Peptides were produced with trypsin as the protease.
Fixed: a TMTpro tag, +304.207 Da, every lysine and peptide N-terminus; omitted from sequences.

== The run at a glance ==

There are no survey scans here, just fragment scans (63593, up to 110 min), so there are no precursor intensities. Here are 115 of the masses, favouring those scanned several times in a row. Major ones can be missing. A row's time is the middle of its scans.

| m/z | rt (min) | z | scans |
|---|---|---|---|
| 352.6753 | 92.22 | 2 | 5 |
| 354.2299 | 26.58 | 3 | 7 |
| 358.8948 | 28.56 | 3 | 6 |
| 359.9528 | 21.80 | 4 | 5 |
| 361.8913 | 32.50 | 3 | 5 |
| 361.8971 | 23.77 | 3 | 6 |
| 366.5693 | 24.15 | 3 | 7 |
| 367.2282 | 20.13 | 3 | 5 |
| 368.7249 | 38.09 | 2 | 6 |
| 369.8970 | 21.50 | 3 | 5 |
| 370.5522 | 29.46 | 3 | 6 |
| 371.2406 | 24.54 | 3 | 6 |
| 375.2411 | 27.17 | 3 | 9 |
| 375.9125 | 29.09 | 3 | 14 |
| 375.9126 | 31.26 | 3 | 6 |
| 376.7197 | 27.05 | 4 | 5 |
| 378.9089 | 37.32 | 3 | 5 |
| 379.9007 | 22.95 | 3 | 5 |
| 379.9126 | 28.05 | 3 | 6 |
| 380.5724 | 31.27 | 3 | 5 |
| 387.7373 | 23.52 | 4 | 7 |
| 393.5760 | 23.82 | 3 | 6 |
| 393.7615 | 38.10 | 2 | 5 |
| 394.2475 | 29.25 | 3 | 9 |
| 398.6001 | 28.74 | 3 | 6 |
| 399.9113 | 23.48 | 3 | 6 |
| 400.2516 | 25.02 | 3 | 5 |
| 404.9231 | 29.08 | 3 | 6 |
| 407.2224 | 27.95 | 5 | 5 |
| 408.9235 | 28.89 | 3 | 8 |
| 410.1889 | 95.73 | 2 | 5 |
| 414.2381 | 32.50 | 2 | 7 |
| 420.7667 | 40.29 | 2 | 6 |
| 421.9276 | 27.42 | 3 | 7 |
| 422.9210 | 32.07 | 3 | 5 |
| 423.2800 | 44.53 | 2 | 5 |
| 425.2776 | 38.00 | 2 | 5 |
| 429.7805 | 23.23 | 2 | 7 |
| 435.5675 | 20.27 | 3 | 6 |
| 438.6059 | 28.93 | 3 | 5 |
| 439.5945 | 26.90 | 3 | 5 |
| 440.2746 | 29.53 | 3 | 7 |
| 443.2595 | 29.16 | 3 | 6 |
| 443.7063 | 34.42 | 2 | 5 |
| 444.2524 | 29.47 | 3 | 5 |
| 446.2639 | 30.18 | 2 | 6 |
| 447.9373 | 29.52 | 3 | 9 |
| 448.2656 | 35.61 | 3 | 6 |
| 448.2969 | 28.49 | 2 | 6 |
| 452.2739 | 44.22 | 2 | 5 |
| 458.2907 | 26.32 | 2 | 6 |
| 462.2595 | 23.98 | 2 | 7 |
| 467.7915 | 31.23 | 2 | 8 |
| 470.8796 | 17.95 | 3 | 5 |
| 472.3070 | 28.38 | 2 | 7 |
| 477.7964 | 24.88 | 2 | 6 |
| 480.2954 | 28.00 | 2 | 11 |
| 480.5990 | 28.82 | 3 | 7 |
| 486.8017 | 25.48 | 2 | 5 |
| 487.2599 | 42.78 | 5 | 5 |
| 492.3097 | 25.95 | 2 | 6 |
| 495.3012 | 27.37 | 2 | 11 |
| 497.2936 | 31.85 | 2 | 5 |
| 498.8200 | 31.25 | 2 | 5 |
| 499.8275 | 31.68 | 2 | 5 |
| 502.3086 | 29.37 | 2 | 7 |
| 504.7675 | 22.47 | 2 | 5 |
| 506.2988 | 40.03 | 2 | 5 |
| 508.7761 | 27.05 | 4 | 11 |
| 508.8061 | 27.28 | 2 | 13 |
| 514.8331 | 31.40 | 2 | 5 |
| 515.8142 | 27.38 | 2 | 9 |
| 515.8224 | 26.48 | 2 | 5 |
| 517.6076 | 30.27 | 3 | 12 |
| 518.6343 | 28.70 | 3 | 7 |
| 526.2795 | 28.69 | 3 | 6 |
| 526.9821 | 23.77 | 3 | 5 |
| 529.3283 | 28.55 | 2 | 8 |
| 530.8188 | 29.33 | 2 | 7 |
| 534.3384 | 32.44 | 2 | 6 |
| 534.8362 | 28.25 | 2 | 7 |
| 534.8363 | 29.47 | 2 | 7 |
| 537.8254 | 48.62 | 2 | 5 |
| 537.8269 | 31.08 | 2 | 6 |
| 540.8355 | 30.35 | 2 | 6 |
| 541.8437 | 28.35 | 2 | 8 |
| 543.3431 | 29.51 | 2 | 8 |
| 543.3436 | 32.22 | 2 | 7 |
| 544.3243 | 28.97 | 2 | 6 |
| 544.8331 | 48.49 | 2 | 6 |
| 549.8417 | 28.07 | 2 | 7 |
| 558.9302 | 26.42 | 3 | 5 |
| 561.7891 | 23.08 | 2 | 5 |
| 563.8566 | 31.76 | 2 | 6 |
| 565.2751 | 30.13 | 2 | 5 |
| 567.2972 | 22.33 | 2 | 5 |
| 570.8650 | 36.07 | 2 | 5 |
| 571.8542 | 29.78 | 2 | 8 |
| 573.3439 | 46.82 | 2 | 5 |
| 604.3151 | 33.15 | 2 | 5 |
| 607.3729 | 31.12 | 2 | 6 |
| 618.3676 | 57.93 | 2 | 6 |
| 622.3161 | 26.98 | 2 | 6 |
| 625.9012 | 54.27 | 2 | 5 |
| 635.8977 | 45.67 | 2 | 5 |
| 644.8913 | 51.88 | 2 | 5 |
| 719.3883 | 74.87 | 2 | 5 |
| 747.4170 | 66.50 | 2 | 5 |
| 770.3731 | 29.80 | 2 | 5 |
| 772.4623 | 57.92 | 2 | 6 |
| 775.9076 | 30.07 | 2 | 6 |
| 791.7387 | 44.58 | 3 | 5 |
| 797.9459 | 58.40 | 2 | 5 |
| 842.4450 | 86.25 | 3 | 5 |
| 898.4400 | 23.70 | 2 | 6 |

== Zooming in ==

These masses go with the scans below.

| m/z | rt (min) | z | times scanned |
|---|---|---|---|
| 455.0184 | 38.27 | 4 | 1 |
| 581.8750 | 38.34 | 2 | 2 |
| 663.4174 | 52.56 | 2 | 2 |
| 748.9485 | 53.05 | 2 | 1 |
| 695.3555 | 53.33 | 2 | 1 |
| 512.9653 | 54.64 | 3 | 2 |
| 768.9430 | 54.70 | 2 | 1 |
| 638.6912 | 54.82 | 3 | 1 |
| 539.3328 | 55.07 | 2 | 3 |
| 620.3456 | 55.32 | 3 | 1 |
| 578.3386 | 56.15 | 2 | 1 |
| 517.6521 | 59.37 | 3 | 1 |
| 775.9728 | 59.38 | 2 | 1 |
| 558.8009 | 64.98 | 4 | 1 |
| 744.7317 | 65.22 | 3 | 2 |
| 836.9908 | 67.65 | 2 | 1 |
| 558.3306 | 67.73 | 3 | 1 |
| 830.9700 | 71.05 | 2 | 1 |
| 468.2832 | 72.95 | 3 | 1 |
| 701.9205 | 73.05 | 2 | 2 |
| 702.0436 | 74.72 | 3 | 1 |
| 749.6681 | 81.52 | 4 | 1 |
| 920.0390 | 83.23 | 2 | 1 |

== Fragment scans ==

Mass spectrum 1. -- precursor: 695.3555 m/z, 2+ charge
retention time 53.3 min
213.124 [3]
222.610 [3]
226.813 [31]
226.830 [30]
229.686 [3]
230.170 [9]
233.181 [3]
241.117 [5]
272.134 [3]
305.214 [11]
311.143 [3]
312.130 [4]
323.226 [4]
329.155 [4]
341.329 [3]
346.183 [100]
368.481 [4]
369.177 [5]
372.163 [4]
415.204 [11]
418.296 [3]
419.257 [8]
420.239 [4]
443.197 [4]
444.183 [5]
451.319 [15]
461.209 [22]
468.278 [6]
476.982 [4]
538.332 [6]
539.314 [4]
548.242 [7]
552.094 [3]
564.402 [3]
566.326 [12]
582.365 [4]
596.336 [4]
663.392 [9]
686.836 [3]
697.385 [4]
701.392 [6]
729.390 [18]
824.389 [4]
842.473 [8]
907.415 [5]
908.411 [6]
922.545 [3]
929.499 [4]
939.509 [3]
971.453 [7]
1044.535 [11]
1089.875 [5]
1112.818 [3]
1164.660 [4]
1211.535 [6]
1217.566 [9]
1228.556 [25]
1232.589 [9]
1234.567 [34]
Explained peaks: y2-17 = 272.134, tag ion = 305.214, y3-17 = 329.155, y3 = 346.183, b1 = 419.257, y4-18 = 443.197, y4-17 = 444.183, y4 = 461.209, a2 = 538.332, y5 = 548.242, b2 = 566.326, a3 = 701.392, b3 = 729.390, y7 = 824.389, b4 = 842.473, b5 = 929.499, y8 = 971.453, b6 = 1044.535
ID: NFYISN(deam)GNR (confidence 0.99)

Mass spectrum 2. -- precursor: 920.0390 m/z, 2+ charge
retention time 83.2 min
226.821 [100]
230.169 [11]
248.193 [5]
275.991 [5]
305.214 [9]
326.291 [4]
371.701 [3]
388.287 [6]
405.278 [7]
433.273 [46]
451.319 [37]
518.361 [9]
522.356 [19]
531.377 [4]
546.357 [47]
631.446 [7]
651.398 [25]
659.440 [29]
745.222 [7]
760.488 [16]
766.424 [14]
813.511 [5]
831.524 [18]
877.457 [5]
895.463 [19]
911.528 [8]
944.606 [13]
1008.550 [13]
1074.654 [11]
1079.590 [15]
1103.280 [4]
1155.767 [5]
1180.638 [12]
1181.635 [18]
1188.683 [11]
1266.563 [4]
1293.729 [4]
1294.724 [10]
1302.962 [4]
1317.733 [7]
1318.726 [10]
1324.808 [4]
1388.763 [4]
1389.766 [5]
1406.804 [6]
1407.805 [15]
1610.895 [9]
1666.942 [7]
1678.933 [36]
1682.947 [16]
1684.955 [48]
Explained peaks: tag ion = 305.214, a1 = 405.278, b1 = 433.273, y1 = 451.319, a2 = 518.361, y2 = 522.356, b2 = 546.357, a3 = 631.446, y3 = 651.398, b3 = 659.440, b4 = 760.488, y4 = 766.424, b5-18 = 813.511, b5 = 831.524, y5-18 = 877.457, y5 = 895.463, p-17^2 = 911.528, b6 = 944.606, y6 = 1008.550, y7 = 1079.590, y8 = 1180.638, y8 iso1 = 1181.635, b8 = 1188.683, y9 = 1293.729, b10 = 1388.763, y10-17 = 1389.766, y10 = 1406.804
ID: QLLTALEDEAK (confidence 0.99)

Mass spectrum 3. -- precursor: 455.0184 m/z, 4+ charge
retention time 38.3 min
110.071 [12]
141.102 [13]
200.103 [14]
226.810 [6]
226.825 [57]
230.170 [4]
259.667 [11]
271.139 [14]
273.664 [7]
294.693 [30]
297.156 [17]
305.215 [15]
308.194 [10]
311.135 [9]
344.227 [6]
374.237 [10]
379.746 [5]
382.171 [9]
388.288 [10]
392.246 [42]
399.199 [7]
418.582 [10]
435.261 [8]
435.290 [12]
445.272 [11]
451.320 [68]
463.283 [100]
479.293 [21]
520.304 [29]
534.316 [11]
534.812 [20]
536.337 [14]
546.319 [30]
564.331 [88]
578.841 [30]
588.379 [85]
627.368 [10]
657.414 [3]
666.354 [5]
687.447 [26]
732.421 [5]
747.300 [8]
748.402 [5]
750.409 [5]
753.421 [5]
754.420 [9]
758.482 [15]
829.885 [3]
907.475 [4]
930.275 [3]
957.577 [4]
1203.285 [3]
Explained peaks: immonium H = 110.071, internal-AQ = 200.103, internal-AQA = 271.139, y2^2 = 294.693, internal-PAQ = 297.156, tag ion = 305.215, y3^2 = 344.227, y4^2 = 379.746, b1 = 392.246, internal-AQAQ = 399.199, y9^3 = 418.582, y5-17^2 = 435.261, a2 = 435.290, b2-18 = 445.272, y1 = 451.320, b2 = 463.283, y6^2 = 479.293, y7-17^2 = 534.812, a3 = 536.337, b3-18 = 546.319, b3 = 564.331, y8^2 = 578.841, y2 = 588.379, y9^2 = 627.368, y3 = 687.447, b5 = 732.421, y4 = 758.482, y6 = 957.577
ID: SATPAQAQAVHK (confidence 0.99)

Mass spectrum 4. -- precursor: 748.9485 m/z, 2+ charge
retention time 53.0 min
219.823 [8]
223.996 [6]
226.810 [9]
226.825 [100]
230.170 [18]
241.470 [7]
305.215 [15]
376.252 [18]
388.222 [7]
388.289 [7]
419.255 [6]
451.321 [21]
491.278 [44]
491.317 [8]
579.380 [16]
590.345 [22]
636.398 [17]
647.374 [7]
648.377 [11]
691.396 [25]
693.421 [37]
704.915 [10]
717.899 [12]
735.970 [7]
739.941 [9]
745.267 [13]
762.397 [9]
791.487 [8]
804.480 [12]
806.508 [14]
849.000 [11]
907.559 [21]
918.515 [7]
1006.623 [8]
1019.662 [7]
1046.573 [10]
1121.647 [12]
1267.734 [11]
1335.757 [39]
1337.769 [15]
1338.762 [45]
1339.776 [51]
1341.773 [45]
Explained peaks: tag ion = 305.215, b1 = 376.252, y1 = 451.321, b2 = 491.278, y3 = 579.380, b3 = 590.345, y4 = 636.398, b4 = 691.396, y5 = 693.421, p-18^2 = 739.941, b5 = 804.480, y6 = 806.508, y7 = 907.559, b7 = 918.515, y8 = 1006.623, b9 = 1046.573, y9 = 1121.647
ID: ADVTLGGGAK (confidence 0.99)

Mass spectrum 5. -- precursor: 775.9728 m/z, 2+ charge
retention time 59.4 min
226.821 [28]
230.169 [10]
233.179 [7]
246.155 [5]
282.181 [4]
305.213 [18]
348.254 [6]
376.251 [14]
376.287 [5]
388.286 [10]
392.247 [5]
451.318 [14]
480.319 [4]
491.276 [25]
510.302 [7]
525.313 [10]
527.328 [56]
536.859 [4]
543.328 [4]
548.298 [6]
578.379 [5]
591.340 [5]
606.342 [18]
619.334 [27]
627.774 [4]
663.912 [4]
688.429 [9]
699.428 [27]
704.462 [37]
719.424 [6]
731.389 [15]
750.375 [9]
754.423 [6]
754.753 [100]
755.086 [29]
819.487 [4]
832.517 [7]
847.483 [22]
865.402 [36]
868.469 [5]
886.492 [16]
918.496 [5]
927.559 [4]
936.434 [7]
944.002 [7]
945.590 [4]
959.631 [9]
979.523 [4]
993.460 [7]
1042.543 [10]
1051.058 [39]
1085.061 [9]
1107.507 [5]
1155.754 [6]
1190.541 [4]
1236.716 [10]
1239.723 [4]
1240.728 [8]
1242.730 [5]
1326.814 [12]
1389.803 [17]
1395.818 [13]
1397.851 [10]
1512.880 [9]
Explained peaks: tag ion = 305.213, b1 = 392.247, y1 = 451.318, b3 = 606.342, y4 = 704.462, b4 = 719.424, a6 = 819.487, y6 = 832.517, b6 = 847.483, y7 = 945.590
ID: SVDIGAPGVK (confidence 0.90)
Further peaks fit a co-eluting peptide: ADGAMDAGNM(ox)LKPALAR, charge 3, m/z 776.09; its peaks: y2 = 246.155, b2 = 491.276, y5 = 527.328, b3 = 548.298, b4 = 619.334, b5 = 750.375, b6 = 865.402, b7 = 936.434, y6 = 959.631, b8 = 993.460, b9 = 1107.507

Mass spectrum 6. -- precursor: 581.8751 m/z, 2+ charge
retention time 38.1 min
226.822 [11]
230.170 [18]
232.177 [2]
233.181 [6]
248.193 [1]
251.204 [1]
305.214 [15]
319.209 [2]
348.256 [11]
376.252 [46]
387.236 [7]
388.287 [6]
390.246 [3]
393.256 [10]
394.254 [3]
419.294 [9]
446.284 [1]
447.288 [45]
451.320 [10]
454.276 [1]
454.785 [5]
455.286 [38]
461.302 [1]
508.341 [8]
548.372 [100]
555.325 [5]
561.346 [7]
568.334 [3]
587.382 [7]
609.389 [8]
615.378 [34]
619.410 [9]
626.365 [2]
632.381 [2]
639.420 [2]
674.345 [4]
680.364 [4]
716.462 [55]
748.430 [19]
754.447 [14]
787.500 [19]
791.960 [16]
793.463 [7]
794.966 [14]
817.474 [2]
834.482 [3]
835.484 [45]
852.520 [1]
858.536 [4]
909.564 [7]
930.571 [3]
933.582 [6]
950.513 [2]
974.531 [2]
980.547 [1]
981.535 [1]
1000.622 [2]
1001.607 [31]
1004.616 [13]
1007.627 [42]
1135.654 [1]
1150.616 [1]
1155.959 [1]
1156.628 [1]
Explained peaks: nothing assigned
ID: unidentified

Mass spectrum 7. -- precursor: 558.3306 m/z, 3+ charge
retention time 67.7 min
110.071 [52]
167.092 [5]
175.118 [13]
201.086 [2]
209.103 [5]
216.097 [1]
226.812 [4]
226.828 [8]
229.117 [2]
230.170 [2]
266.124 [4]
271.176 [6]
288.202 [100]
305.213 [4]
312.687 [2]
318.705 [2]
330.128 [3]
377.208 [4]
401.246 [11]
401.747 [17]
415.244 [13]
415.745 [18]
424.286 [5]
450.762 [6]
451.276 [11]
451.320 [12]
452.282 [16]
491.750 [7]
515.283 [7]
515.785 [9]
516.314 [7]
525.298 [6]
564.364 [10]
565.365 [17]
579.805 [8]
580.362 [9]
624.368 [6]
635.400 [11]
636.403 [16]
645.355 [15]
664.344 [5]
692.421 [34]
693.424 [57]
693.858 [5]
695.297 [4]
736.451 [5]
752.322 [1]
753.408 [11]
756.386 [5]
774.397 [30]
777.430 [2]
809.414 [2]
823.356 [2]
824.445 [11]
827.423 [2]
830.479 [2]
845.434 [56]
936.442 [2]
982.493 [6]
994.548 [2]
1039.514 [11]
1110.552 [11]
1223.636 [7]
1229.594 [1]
Explained peaks: tag ion = 305.213, y1 = 451.320, b2 = 525.298, y2 = 580.362, b3 = 624.368, y4 = 736.451, b4 = 753.408, b5 = 824.445, b7 = 994.548
ID: GYVEALGVEK (confidence 0.90)
Further peaks fit a co-eluting peptide: FLAGHAEELDLR, charge 3, m/z 558.98; its peaks: y1 = 175.118, y2 = 288.202, y4 = 516.314, b2 = 565.365, b3 = 636.403, y5 = 645.355, b4 = 693.424, y6 = 774.397, b5 = 830.479, y7 = 845.434, y8 = 982.493, y9 = 1039.514, y10 = 1110.552, y11 = 1223.636

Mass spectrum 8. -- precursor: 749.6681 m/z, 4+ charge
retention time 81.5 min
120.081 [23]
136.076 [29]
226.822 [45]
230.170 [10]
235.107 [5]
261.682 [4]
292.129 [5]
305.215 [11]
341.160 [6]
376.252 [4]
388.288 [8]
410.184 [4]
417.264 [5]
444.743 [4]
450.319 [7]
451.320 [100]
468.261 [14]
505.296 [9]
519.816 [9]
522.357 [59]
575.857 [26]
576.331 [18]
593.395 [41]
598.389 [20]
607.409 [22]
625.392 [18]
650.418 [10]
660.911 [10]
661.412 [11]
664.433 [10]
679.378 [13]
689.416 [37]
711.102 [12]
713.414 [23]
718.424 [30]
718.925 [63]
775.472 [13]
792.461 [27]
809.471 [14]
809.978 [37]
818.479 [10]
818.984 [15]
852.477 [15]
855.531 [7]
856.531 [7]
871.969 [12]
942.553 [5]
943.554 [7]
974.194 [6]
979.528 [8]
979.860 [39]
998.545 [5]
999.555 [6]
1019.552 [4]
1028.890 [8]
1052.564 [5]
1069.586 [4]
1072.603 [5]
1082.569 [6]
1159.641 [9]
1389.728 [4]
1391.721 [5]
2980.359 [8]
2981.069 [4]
Explained peaks: immonium F = 120.081, immonium Y = 136.076, tag ion = 305.215, y1 = 451.320, b6^2 = 575.857, y2 = 598.389, b7^2 = 625.392, b8^2 = 660.911, b8^2 iso1 = 661.412, y3 = 713.414, b9^2 = 718.424, y4-17 = 809.471, b11^2 = 818.479, b11^2 iso1 = 818.984, y6 = 998.545, b14^2 = 999.555, b15-17^2 = 1019.552, y7-17 = 1052.564, y7 = 1069.586
ID: KGGGEIVADLSYQAGDIDFK (confidence 0.99)

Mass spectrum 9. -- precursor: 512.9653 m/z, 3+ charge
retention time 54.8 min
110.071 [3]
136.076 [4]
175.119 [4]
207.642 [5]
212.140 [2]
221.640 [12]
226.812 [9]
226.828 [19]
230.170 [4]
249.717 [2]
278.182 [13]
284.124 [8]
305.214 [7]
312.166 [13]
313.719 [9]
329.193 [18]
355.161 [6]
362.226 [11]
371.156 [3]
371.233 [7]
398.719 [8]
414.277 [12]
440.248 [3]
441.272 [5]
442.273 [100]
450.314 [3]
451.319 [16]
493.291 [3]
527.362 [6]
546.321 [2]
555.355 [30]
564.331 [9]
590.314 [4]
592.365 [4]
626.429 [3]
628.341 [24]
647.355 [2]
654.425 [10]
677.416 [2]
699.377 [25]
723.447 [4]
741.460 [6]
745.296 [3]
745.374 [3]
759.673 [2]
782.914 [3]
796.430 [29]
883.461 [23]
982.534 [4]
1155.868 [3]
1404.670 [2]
Explained peaks: immonium H = 110.071, y1 = 175.119, b1^2 = 221.640, b2^2 = 278.182, internal-PAD = 284.124, tag ion = 305.214, y3-17 = 312.166, y3 = 329.193, internal-PADA = 355.161, b4-18^2 = 362.226, internal-SPAD = 371.156, b4^2 = 371.233, y8^2 = 398.719, a1 = 414.277, b1 = 442.273, a2 = 527.362, b2 = 555.355, a3 = 626.429, y6 = 628.341, b3 = 654.425, y7 = 699.377, b4-18 = 723.447, b4 = 741.460, y8 = 796.430, y9 = 883.461, y10 = 982.534
ID: HLVSPADALPGR (confidence 0.95)

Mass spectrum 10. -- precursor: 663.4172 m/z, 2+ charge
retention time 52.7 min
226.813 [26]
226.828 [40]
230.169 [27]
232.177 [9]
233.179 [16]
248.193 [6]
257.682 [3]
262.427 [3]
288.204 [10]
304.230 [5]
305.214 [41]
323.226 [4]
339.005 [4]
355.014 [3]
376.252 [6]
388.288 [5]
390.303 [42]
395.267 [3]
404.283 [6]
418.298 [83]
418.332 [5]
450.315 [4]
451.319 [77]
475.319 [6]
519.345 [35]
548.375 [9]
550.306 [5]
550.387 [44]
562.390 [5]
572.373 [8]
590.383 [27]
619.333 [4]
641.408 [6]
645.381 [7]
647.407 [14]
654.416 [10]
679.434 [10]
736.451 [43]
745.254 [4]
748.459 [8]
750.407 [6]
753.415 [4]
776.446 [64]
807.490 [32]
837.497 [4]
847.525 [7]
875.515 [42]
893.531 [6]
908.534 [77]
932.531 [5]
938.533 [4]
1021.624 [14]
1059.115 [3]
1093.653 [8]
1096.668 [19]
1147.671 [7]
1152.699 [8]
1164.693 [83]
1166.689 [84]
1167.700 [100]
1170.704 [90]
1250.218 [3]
Explained peaks: tag ion = 305.214, a1 = 390.303, b1 = 418.298, y1 = 451.319, b2 = 519.345, y2 = 550.387, a3 = 562.390, b3-18 = 572.373, b3 = 590.383, b4 = 647.407, p-18^2 = 654.416, y3 = 679.434, y4 = 736.451, b5 = 776.446, y5 = 807.490, a6 = 847.525, b6 = 875.515, y6 = 908.534
ID: ITAGEVK (confidence 0.90); or LTAGEVK (confidence 0.05)

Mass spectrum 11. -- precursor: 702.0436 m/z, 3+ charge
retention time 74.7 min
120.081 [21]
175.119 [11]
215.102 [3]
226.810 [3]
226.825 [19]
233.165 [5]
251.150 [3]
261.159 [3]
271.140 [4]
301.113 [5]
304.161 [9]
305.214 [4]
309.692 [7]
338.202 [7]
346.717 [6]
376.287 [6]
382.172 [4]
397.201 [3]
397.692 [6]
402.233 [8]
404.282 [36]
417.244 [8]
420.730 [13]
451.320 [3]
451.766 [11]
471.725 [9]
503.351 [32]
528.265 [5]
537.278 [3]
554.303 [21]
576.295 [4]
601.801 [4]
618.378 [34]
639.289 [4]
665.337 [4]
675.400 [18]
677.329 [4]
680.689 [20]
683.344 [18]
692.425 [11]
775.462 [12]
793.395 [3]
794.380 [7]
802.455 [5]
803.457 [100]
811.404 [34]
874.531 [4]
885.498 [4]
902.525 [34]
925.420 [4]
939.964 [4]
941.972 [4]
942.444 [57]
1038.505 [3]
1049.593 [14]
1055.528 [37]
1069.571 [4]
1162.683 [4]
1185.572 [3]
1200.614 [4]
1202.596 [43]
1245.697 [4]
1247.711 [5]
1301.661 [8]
Explained peaks: immonium F = 120.081, y1 = 175.119, internal-VD = 215.102, internal-FL-28 = 233.165, internal-HL = 251.150, internal-FL = 261.159, internal-DGQ = 301.113, y2 = 304.161, tag ion = 305.214, a1 = 376.287, y6-18^2 = 397.201, y6-17^2 = 397.692, b1 = 404.282, y3 = 417.244, y7^2 = 471.725, b2 = 503.351, y8^2 = 528.265, y4-17 = 537.278, y4 = 554.303, y9^2 = 601.801, b3 = 618.378, y5-18 = 665.337, b4 = 675.400, y5 = 683.344, a5 = 775.462, y6-18 = 793.395, y6-17 = 794.380, b5 = 803.457, y6 = 811.404, a6 = 874.531, b6-17 = 885.498, b6 = 902.525, y7-17 = 925.420, y7 = 942.444, y8-17 = 1038.505, b7 = 1049.593, y8 = 1055.528, b8 = 1162.683, y9-17 = 1185.572, y9 = 1202.596, y10 = 1301.661
ID: VVDGQVFLMQEHLER (confidence 0.99)

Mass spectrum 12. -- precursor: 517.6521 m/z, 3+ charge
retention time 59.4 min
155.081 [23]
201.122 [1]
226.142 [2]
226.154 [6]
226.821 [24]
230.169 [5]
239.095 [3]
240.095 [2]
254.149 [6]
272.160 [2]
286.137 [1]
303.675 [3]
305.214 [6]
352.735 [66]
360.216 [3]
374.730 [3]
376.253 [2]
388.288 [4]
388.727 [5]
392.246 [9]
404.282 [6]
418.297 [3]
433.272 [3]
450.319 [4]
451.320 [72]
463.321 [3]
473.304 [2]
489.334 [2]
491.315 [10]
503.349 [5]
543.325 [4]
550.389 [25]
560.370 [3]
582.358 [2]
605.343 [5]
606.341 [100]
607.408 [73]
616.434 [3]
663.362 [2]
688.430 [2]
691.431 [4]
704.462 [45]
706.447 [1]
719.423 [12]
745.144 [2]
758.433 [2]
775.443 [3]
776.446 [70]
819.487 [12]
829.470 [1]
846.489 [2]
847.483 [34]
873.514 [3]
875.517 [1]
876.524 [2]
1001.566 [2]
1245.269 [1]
Same neutral mass as scan 5, at another charge and at about the same time. Shared peaks include that scan's b1, b3, b4, b6, y1 and y4.
Explained peaks: internal-PG = 155.081, internal-PGV = 254.149, internal-DIG = 286.137, tag ion = 305.214, y4^2 = 352.735, b1 = 392.246, y1 = 451.320, a2 = 463.321, y7^2 = 473.304, b2 = 491.315, y2 = 550.389, b3 = 606.341, y3 = 607.408, a4 = 691.431, y4 = 704.462, b4 = 719.423, b5-18 = 758.433, b5 = 776.446, a6 = 819.487, b6-18 = 829.470, b6 = 847.483, b8 = 1001.566
ID: SVDIGAPGVK (confidence 0.99)

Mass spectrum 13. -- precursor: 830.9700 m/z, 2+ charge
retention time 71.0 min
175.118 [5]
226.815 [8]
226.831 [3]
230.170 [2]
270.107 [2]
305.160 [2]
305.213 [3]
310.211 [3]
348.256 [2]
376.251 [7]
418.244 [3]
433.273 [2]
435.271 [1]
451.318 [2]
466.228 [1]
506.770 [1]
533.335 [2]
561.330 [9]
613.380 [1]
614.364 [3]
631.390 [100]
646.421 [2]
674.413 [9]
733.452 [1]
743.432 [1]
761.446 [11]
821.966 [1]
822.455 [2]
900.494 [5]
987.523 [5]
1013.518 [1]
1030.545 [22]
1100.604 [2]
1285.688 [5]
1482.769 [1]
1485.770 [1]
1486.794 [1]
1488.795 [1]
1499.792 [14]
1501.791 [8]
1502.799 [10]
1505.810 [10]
Explained peaks: y1 = 175.118, internal-PGD = 270.107, y2-17 = 305.160, tag ion = 305.213, internal-PVL = 310.211, a1 = 348.256, b1 = 376.251, y3-17 = 418.244, b2 = 433.273, y3 = 435.271, internal-PGDPV = 466.228, a3 = 533.335, b3 = 561.330, y5-17 = 614.364, y5 = 631.390, a4 = 646.421, b4 = 674.413, a5 = 733.452, b5-18 = 743.432, b5 = 761.446, p-18^2 = 821.966, p-17^2 = 822.455, y8 = 900.494, y9 = 987.523, b8-17 = 1013.518, b8 = 1030.545, y10 = 1100.604, y12 = 1285.688
ID: AGQLSPGDPVLFR (confidence 0.99)

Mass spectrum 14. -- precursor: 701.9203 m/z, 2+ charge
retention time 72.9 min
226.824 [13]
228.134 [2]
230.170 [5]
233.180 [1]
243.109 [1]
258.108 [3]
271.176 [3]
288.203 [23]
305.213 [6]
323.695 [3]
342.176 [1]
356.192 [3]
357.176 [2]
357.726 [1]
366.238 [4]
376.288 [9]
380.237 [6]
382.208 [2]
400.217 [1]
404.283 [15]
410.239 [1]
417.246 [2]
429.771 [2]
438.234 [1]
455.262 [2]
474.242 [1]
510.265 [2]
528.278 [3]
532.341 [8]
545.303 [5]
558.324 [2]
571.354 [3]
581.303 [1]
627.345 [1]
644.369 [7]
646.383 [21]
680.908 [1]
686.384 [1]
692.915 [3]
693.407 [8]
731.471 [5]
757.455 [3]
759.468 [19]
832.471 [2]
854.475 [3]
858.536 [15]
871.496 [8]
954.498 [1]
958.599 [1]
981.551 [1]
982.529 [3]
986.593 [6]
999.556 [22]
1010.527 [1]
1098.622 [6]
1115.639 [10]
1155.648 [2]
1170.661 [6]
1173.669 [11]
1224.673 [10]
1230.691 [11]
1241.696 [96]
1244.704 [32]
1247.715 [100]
Explained peaks: y2-17 = 271.176, y2 = 288.203, tag ion = 305.213, internal-QNI = 356.192, internal-VQE = 357.176, a1 = 376.288, y3-17 = 400.217, b1 = 404.283, y3 = 417.246, internal-QNIV = 455.262, y4-17 = 528.278, b2 = 532.341, y4 = 545.303, y5-17 = 627.345, y5 = 644.369, b3 = 646.383, p-18^2 = 692.915, p-17^2 = 693.407, a4 = 731.471, y6 = 757.455, b4 = 759.468, y7-17 = 854.475, b5 = 858.536, y7 = 871.496, a6 = 958.599, y8-18 = 981.551, y8-17 = 982.529, b6 = 986.593, y8 = 999.556, b7 = 1115.639
ID: VQNIVQELR (confidence 0.99)

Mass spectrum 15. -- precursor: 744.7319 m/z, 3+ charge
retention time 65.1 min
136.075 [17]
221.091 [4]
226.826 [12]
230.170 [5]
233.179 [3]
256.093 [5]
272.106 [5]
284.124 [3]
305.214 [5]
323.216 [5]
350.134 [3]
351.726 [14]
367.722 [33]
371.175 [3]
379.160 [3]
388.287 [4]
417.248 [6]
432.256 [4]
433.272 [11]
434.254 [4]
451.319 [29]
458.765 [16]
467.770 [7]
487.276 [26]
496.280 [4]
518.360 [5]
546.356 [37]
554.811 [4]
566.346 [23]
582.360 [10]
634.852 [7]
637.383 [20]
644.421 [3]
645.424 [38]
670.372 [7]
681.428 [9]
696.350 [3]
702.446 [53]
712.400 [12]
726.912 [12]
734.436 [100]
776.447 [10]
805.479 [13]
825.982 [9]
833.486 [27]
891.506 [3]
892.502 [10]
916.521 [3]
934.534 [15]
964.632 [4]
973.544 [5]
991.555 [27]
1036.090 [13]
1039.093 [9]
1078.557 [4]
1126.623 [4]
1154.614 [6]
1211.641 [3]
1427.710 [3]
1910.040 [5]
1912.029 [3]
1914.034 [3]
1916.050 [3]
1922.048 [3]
Explained peaks: immonium Y = 136.075, internal-GY = 221.091, internal-PAD = 284.124, tag ion = 305.214, internal-YGE = 350.134, y4^2 = 367.722, internal-TGYG = 379.160, b2 = 433.272, y1 = 451.319, a3 = 518.360, b3 = 546.356, y2 = 566.346, y3 = 637.383, b4 = 645.424, b5 = 702.446, y4 = 734.436, y5 = 805.479, b6 = 833.486, y6 = 892.502, b7-18 = 916.521, b7 = 934.534, b8-18 = 973.544, b8 = 991.555, a9 = 1126.623, b9 = 1154.614, b10 = 1211.641, b12 = 1427.710
ID: GAIVGMTGYGESAPADK (confidence 0.99)

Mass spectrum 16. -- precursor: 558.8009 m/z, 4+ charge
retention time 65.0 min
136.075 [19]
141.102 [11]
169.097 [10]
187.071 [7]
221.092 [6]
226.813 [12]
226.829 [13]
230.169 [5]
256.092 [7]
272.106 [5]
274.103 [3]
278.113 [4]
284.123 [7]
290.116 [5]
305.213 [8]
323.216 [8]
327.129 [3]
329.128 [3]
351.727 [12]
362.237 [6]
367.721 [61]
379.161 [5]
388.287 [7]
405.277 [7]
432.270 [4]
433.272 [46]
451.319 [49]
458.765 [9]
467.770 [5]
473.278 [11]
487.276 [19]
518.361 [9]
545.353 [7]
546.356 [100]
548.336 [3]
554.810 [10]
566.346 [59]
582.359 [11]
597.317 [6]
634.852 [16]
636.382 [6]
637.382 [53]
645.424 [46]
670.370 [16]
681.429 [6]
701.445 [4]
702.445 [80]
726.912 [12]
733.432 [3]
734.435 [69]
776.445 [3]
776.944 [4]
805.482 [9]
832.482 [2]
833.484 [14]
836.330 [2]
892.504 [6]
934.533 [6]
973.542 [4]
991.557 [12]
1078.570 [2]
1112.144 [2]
Same neutral mass as scan 15, at another charge and at about the same time. Shared peaks include that scan's b7, b8, y1, y2, y3, y4, y4^2 and y6.
Explained peaks: immonium Y = 136.075, internal-AP-28 = 141.102, internal-AP = 169.097, internal-GE = 187.071, internal-GY = 221.092, internal-GES-18 = 256.092, internal-GMT-18 = 272.106, internal-GES = 274.103, internal-GYG = 278.113, internal-PAD = 284.123, internal-GMT = 290.116, tag ion = 305.213, b1 = 362.237, y4^2 = 367.721, internal-TGYG = 379.161, a2 = 405.277, b2 = 433.272, y1 = 451.319, a3 = 518.361, b3 = 546.356, y2-18 = 548.336, y2 = 566.346, y3 = 637.382, b4 = 645.424, b5 = 702.445, y4 = 734.435, b6 = 833.484, y6 = 892.504, b7 = 934.533, b8-18 = 973.542, b8 = 991.557, y8 = 1078.570
ID: GAIVGMTGYGESAPADK (confidence 0.99)

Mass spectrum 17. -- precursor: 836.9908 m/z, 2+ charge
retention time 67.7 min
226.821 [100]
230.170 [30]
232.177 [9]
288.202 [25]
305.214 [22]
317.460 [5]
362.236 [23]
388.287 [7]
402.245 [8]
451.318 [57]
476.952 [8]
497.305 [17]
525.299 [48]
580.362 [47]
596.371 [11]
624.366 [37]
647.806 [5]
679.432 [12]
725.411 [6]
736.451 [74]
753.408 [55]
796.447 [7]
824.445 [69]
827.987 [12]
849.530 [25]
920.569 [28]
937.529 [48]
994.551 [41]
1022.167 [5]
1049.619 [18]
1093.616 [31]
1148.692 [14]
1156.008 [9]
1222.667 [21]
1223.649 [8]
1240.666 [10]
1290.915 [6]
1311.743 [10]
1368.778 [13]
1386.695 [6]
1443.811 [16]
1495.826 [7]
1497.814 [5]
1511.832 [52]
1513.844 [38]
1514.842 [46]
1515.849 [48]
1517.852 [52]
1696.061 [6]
Same neutral mass as scan 7, in a different charge state and at about the same time. Recurring here: scan 7's b2, b3, b4, b5, b7, y1, y2 and y4.
Explained peaks: tag ion = 305.214, b1 = 362.236, y1 = 451.318, a2 = 497.305, b2 = 525.299, y2 = 580.362, a3 = 596.371, b3 = 624.366, y3 = 679.432, a4 = 725.411, y4 = 736.451, b4 = 753.408, a5 = 796.447, b5 = 824.445, p-18^2 = 827.987, y5 = 849.530, y6 = 920.569, b6 = 937.529, b7 = 994.551, y7 = 1049.619, b8 = 1093.616, y8 = 1148.692, b9 = 1222.667, y9 = 1311.743
ID: GYVEALGVEK (confidence 0.99)

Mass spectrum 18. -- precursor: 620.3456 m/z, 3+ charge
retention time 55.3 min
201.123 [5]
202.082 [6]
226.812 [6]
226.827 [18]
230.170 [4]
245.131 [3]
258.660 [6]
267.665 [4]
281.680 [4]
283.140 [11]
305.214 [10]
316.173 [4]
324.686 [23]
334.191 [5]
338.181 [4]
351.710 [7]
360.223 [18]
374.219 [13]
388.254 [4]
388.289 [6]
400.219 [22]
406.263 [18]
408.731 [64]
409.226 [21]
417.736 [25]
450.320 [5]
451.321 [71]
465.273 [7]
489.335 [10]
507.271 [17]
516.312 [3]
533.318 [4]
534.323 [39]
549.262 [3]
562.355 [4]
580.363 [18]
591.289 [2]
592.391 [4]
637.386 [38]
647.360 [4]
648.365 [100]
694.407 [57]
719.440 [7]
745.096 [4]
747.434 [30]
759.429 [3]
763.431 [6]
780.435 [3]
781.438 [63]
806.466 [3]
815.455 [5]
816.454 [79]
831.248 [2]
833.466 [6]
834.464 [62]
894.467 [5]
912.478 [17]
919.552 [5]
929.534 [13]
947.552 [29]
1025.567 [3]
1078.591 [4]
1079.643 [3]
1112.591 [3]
Explained peaks: internal-SL = 201.123, internal-SGG = 202.082, internal-LM = 245.131, y2-18^2 = 281.680, tag ion = 305.214, b1 = 406.263, y1 = 451.321, b2-18 = 516.312, b2 = 534.323, y2-18 = 562.355, y2 = 580.363, y3 = 637.386, b3 = 648.365, y4 = 694.407, a4 = 719.440, b4 = 747.434, y5-18 = 763.431, y5 = 781.438, a5 = 806.466, b5-18 = 816.454, b5 = 834.464, y6-18 = 894.467, y6 = 912.478, a6 = 919.552, b6-18 = 929.534, b6 = 947.552, y7 = 1025.567, b7 = 1078.591, y8 = 1112.591
ID: TQNVSLMSGGEK (confidence 0.99)

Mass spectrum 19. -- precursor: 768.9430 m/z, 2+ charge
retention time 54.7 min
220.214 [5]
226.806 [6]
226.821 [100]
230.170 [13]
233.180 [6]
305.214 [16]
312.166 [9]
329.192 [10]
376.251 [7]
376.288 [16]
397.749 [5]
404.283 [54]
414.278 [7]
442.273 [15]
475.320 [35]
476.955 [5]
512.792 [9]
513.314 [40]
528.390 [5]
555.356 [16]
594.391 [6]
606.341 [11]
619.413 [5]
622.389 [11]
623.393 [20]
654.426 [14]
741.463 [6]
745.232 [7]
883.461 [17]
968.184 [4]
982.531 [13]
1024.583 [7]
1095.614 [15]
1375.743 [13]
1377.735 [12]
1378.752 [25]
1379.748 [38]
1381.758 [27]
The same neutral mass as scan 9, at another charge and at about the same time. Recurring here: that scan's b1, b2, b3, b4, y3, y9 and y10.
Explained peaks: tag ion = 305.214, y3-17 = 312.166, y3 = 329.192, a1 = 414.278, b1 = 442.273, b7^2 = 512.792, y5 = 513.314, b2 = 555.356, b3 = 654.426, b4 = 741.463, y9 = 883.461, y10 = 982.531, b7 = 1024.583, b8 = 1095.614
ID: HLVSPADALPGR (confidence 0.99)

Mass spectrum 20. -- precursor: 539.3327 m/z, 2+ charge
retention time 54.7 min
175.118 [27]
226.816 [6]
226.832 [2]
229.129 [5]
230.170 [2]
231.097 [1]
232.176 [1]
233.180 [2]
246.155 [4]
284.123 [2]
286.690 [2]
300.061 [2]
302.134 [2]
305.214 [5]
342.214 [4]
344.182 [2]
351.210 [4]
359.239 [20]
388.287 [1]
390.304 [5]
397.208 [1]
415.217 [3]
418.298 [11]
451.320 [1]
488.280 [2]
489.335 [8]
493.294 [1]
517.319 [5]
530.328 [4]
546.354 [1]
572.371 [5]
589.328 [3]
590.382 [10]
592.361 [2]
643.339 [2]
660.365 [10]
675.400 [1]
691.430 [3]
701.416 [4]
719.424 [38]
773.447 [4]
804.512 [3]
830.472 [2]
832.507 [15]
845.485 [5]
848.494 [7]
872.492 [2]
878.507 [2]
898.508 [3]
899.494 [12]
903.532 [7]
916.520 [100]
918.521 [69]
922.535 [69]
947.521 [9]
Explained peaks: y1 = 175.118, y2-17 = 229.129, y2 = 246.155, internal-ATE-18 = 284.123, internal-ATE = 302.134, tag ion = 305.214, y3-17 = 342.214, internal-TEL = 344.182, y3 = 359.239, a1 = 390.304, internal-ATEL = 415.217, b1 = 418.298, y4 = 488.280, b2 = 489.335, p-18^2 = 530.328, b3-18 = 572.371, y5 = 589.328, b3 = 590.382, y6-17 = 643.339, y6 = 660.365, a4 = 691.430, b4-18 = 701.416, b4 = 719.424, a5 = 804.512, b5 = 832.507
ID: LATELAR (confidence 0.99)

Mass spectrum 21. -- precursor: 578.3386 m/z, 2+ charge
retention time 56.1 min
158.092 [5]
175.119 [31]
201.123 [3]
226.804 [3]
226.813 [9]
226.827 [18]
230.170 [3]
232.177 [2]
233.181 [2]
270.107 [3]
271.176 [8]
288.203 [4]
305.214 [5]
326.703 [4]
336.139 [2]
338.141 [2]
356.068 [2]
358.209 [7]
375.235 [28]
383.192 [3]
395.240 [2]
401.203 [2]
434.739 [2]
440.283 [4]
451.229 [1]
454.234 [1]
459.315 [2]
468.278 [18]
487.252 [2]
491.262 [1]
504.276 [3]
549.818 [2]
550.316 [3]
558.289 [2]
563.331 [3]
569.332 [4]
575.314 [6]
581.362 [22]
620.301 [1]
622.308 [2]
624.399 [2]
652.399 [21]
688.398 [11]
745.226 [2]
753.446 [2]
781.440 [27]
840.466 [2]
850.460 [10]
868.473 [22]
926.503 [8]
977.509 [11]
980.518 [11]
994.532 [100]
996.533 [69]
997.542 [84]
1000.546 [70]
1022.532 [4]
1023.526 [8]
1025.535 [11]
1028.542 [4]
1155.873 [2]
Explained peaks: y1-17 = 158.092, y1 = 175.119, y2-17 = 271.176, y2 = 288.203, tag ion = 305.214, y3-17 = 358.209, y3 = 375.235, internal-LAES = 401.203, a1 = 440.283, b1 = 468.278, y4-17 = 487.252, y4 = 504.276, y5-17 = 558.289, p-18^2 = 569.332, y5 = 575.314, b2 = 581.362, a3 = 624.399, b3 = 652.399, y6 = 688.398, a4 = 753.446, b4 = 781.440, b5-18 = 850.460, b5 = 868.473
ID: YLAESLR (confidence 0.65); or YLAESIR (confidence 0.35)

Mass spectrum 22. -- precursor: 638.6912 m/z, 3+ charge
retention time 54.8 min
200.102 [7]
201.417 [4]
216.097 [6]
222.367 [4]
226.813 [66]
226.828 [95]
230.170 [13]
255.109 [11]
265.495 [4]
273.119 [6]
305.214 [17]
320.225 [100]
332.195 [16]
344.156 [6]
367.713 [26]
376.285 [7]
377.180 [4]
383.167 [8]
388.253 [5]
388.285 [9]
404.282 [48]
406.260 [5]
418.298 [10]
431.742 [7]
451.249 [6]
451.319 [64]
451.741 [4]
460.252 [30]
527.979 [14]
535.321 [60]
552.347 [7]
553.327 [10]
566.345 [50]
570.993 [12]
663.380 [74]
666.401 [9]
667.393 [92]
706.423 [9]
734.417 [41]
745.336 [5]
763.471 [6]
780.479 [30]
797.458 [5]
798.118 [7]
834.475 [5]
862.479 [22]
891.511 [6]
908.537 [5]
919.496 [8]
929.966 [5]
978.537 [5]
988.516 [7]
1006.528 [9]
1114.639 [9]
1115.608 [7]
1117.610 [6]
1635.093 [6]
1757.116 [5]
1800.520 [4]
Explained peaks: internal-QA = 200.102, internal-SQ = 216.097, internal-QGS-18 = 255.109, internal-QGS = 273.119, tag ion = 305.214, internal-AQGS = 344.156, a1 = 376.285, b1 = 404.282, y1 = 451.319, b2 = 535.321, y2 = 566.345, b3 = 663.380, y3 = 667.393, a4 = 706.423, b4 = 734.417, y4 = 780.479, a5 = 834.475, b5 = 862.479, y5-17 = 891.511, y5 = 908.537, b6 = 919.496, y6-17 = 978.537, b7-18 = 988.516, b7 = 1006.528
ID: VMQAQGSQLTN(deam)K (confidence 0.99)

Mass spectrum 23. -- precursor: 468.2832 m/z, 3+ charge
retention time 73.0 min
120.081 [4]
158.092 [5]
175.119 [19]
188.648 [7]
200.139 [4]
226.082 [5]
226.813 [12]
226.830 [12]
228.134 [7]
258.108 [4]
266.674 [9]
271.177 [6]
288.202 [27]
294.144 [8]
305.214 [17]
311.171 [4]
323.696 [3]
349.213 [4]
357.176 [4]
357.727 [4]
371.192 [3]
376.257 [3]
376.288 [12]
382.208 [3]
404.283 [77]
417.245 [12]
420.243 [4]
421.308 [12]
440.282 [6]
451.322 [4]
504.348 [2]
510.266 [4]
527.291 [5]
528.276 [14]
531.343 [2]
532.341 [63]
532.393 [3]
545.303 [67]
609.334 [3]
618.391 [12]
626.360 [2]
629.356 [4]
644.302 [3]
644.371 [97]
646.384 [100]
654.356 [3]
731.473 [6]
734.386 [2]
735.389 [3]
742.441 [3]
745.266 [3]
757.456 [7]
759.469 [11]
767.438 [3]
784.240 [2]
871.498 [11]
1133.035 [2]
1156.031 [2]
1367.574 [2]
Same neutral mass as scan 14, at another charge and at about the same time. Shared peaks include scan 14's b3, b4, y2, y3, y4, y5, y6 and y7.
Explained peaks: y1-17 = 158.092, y1 = 175.119, internal-NI-28 = 200.139, internal-NI = 228.134, internal-QE = 258.108, y2-17 = 271.177, y2 = 288.202, tag ion = 305.214, internal-VQE = 357.176, internal-QEL = 371.192, a1 = 376.288, b1 = 404.283, y3 = 417.245, a2 = 504.348, y4-18 = 527.291, y4-17 = 528.276, b2 = 532.341, y4 = 545.303, a3 = 618.391, y5-18 = 626.360, b3-17 = 629.356, y5 = 644.371, b3 = 646.384, a4 = 731.473, b4-17 = 742.441, y6 = 757.456, b4 = 759.469, y7 = 871.498
ID: VQNIVQELR (confidence 0.99)

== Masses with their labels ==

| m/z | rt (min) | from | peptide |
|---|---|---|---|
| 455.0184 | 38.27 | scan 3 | SATPAQAQAVHK |
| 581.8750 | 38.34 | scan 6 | unassigned |
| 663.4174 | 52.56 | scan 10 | ITAGEVK |
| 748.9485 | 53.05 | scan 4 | ADVTLGGGAK |
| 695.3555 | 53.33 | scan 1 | NFYISN(deam)GNR |
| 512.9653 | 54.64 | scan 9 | HLVSPADALPGR |
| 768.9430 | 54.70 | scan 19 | HLVSPADALPGR |
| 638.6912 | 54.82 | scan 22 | VMQAQGSQLTN(deam)K |
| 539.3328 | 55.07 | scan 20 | LATELAR |
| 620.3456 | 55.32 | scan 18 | TQNVSLMSGGEK |
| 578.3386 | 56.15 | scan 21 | YLAESLR (I or L uncertain) |
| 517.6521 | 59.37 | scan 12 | SVDIGAPGVK |
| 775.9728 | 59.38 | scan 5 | SVDIGAPGVK |
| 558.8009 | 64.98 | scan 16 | GAIVGMTGYGESAPADK |
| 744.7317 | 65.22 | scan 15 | GAIVGMTGYGESAPADK |
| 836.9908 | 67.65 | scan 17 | GYVEALGVEK |
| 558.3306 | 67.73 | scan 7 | GYVEALGVEK |
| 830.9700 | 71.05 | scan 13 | AGQLSPGDPVLFR |
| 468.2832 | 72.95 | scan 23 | VQNIVQELR |
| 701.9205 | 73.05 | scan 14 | VQNIVQELR |
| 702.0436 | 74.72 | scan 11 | VVDGQVFLMQEHLER |
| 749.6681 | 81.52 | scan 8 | KGGGEIVADLSYQAGDIDFK |
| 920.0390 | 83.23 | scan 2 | QLLTALEDEAK |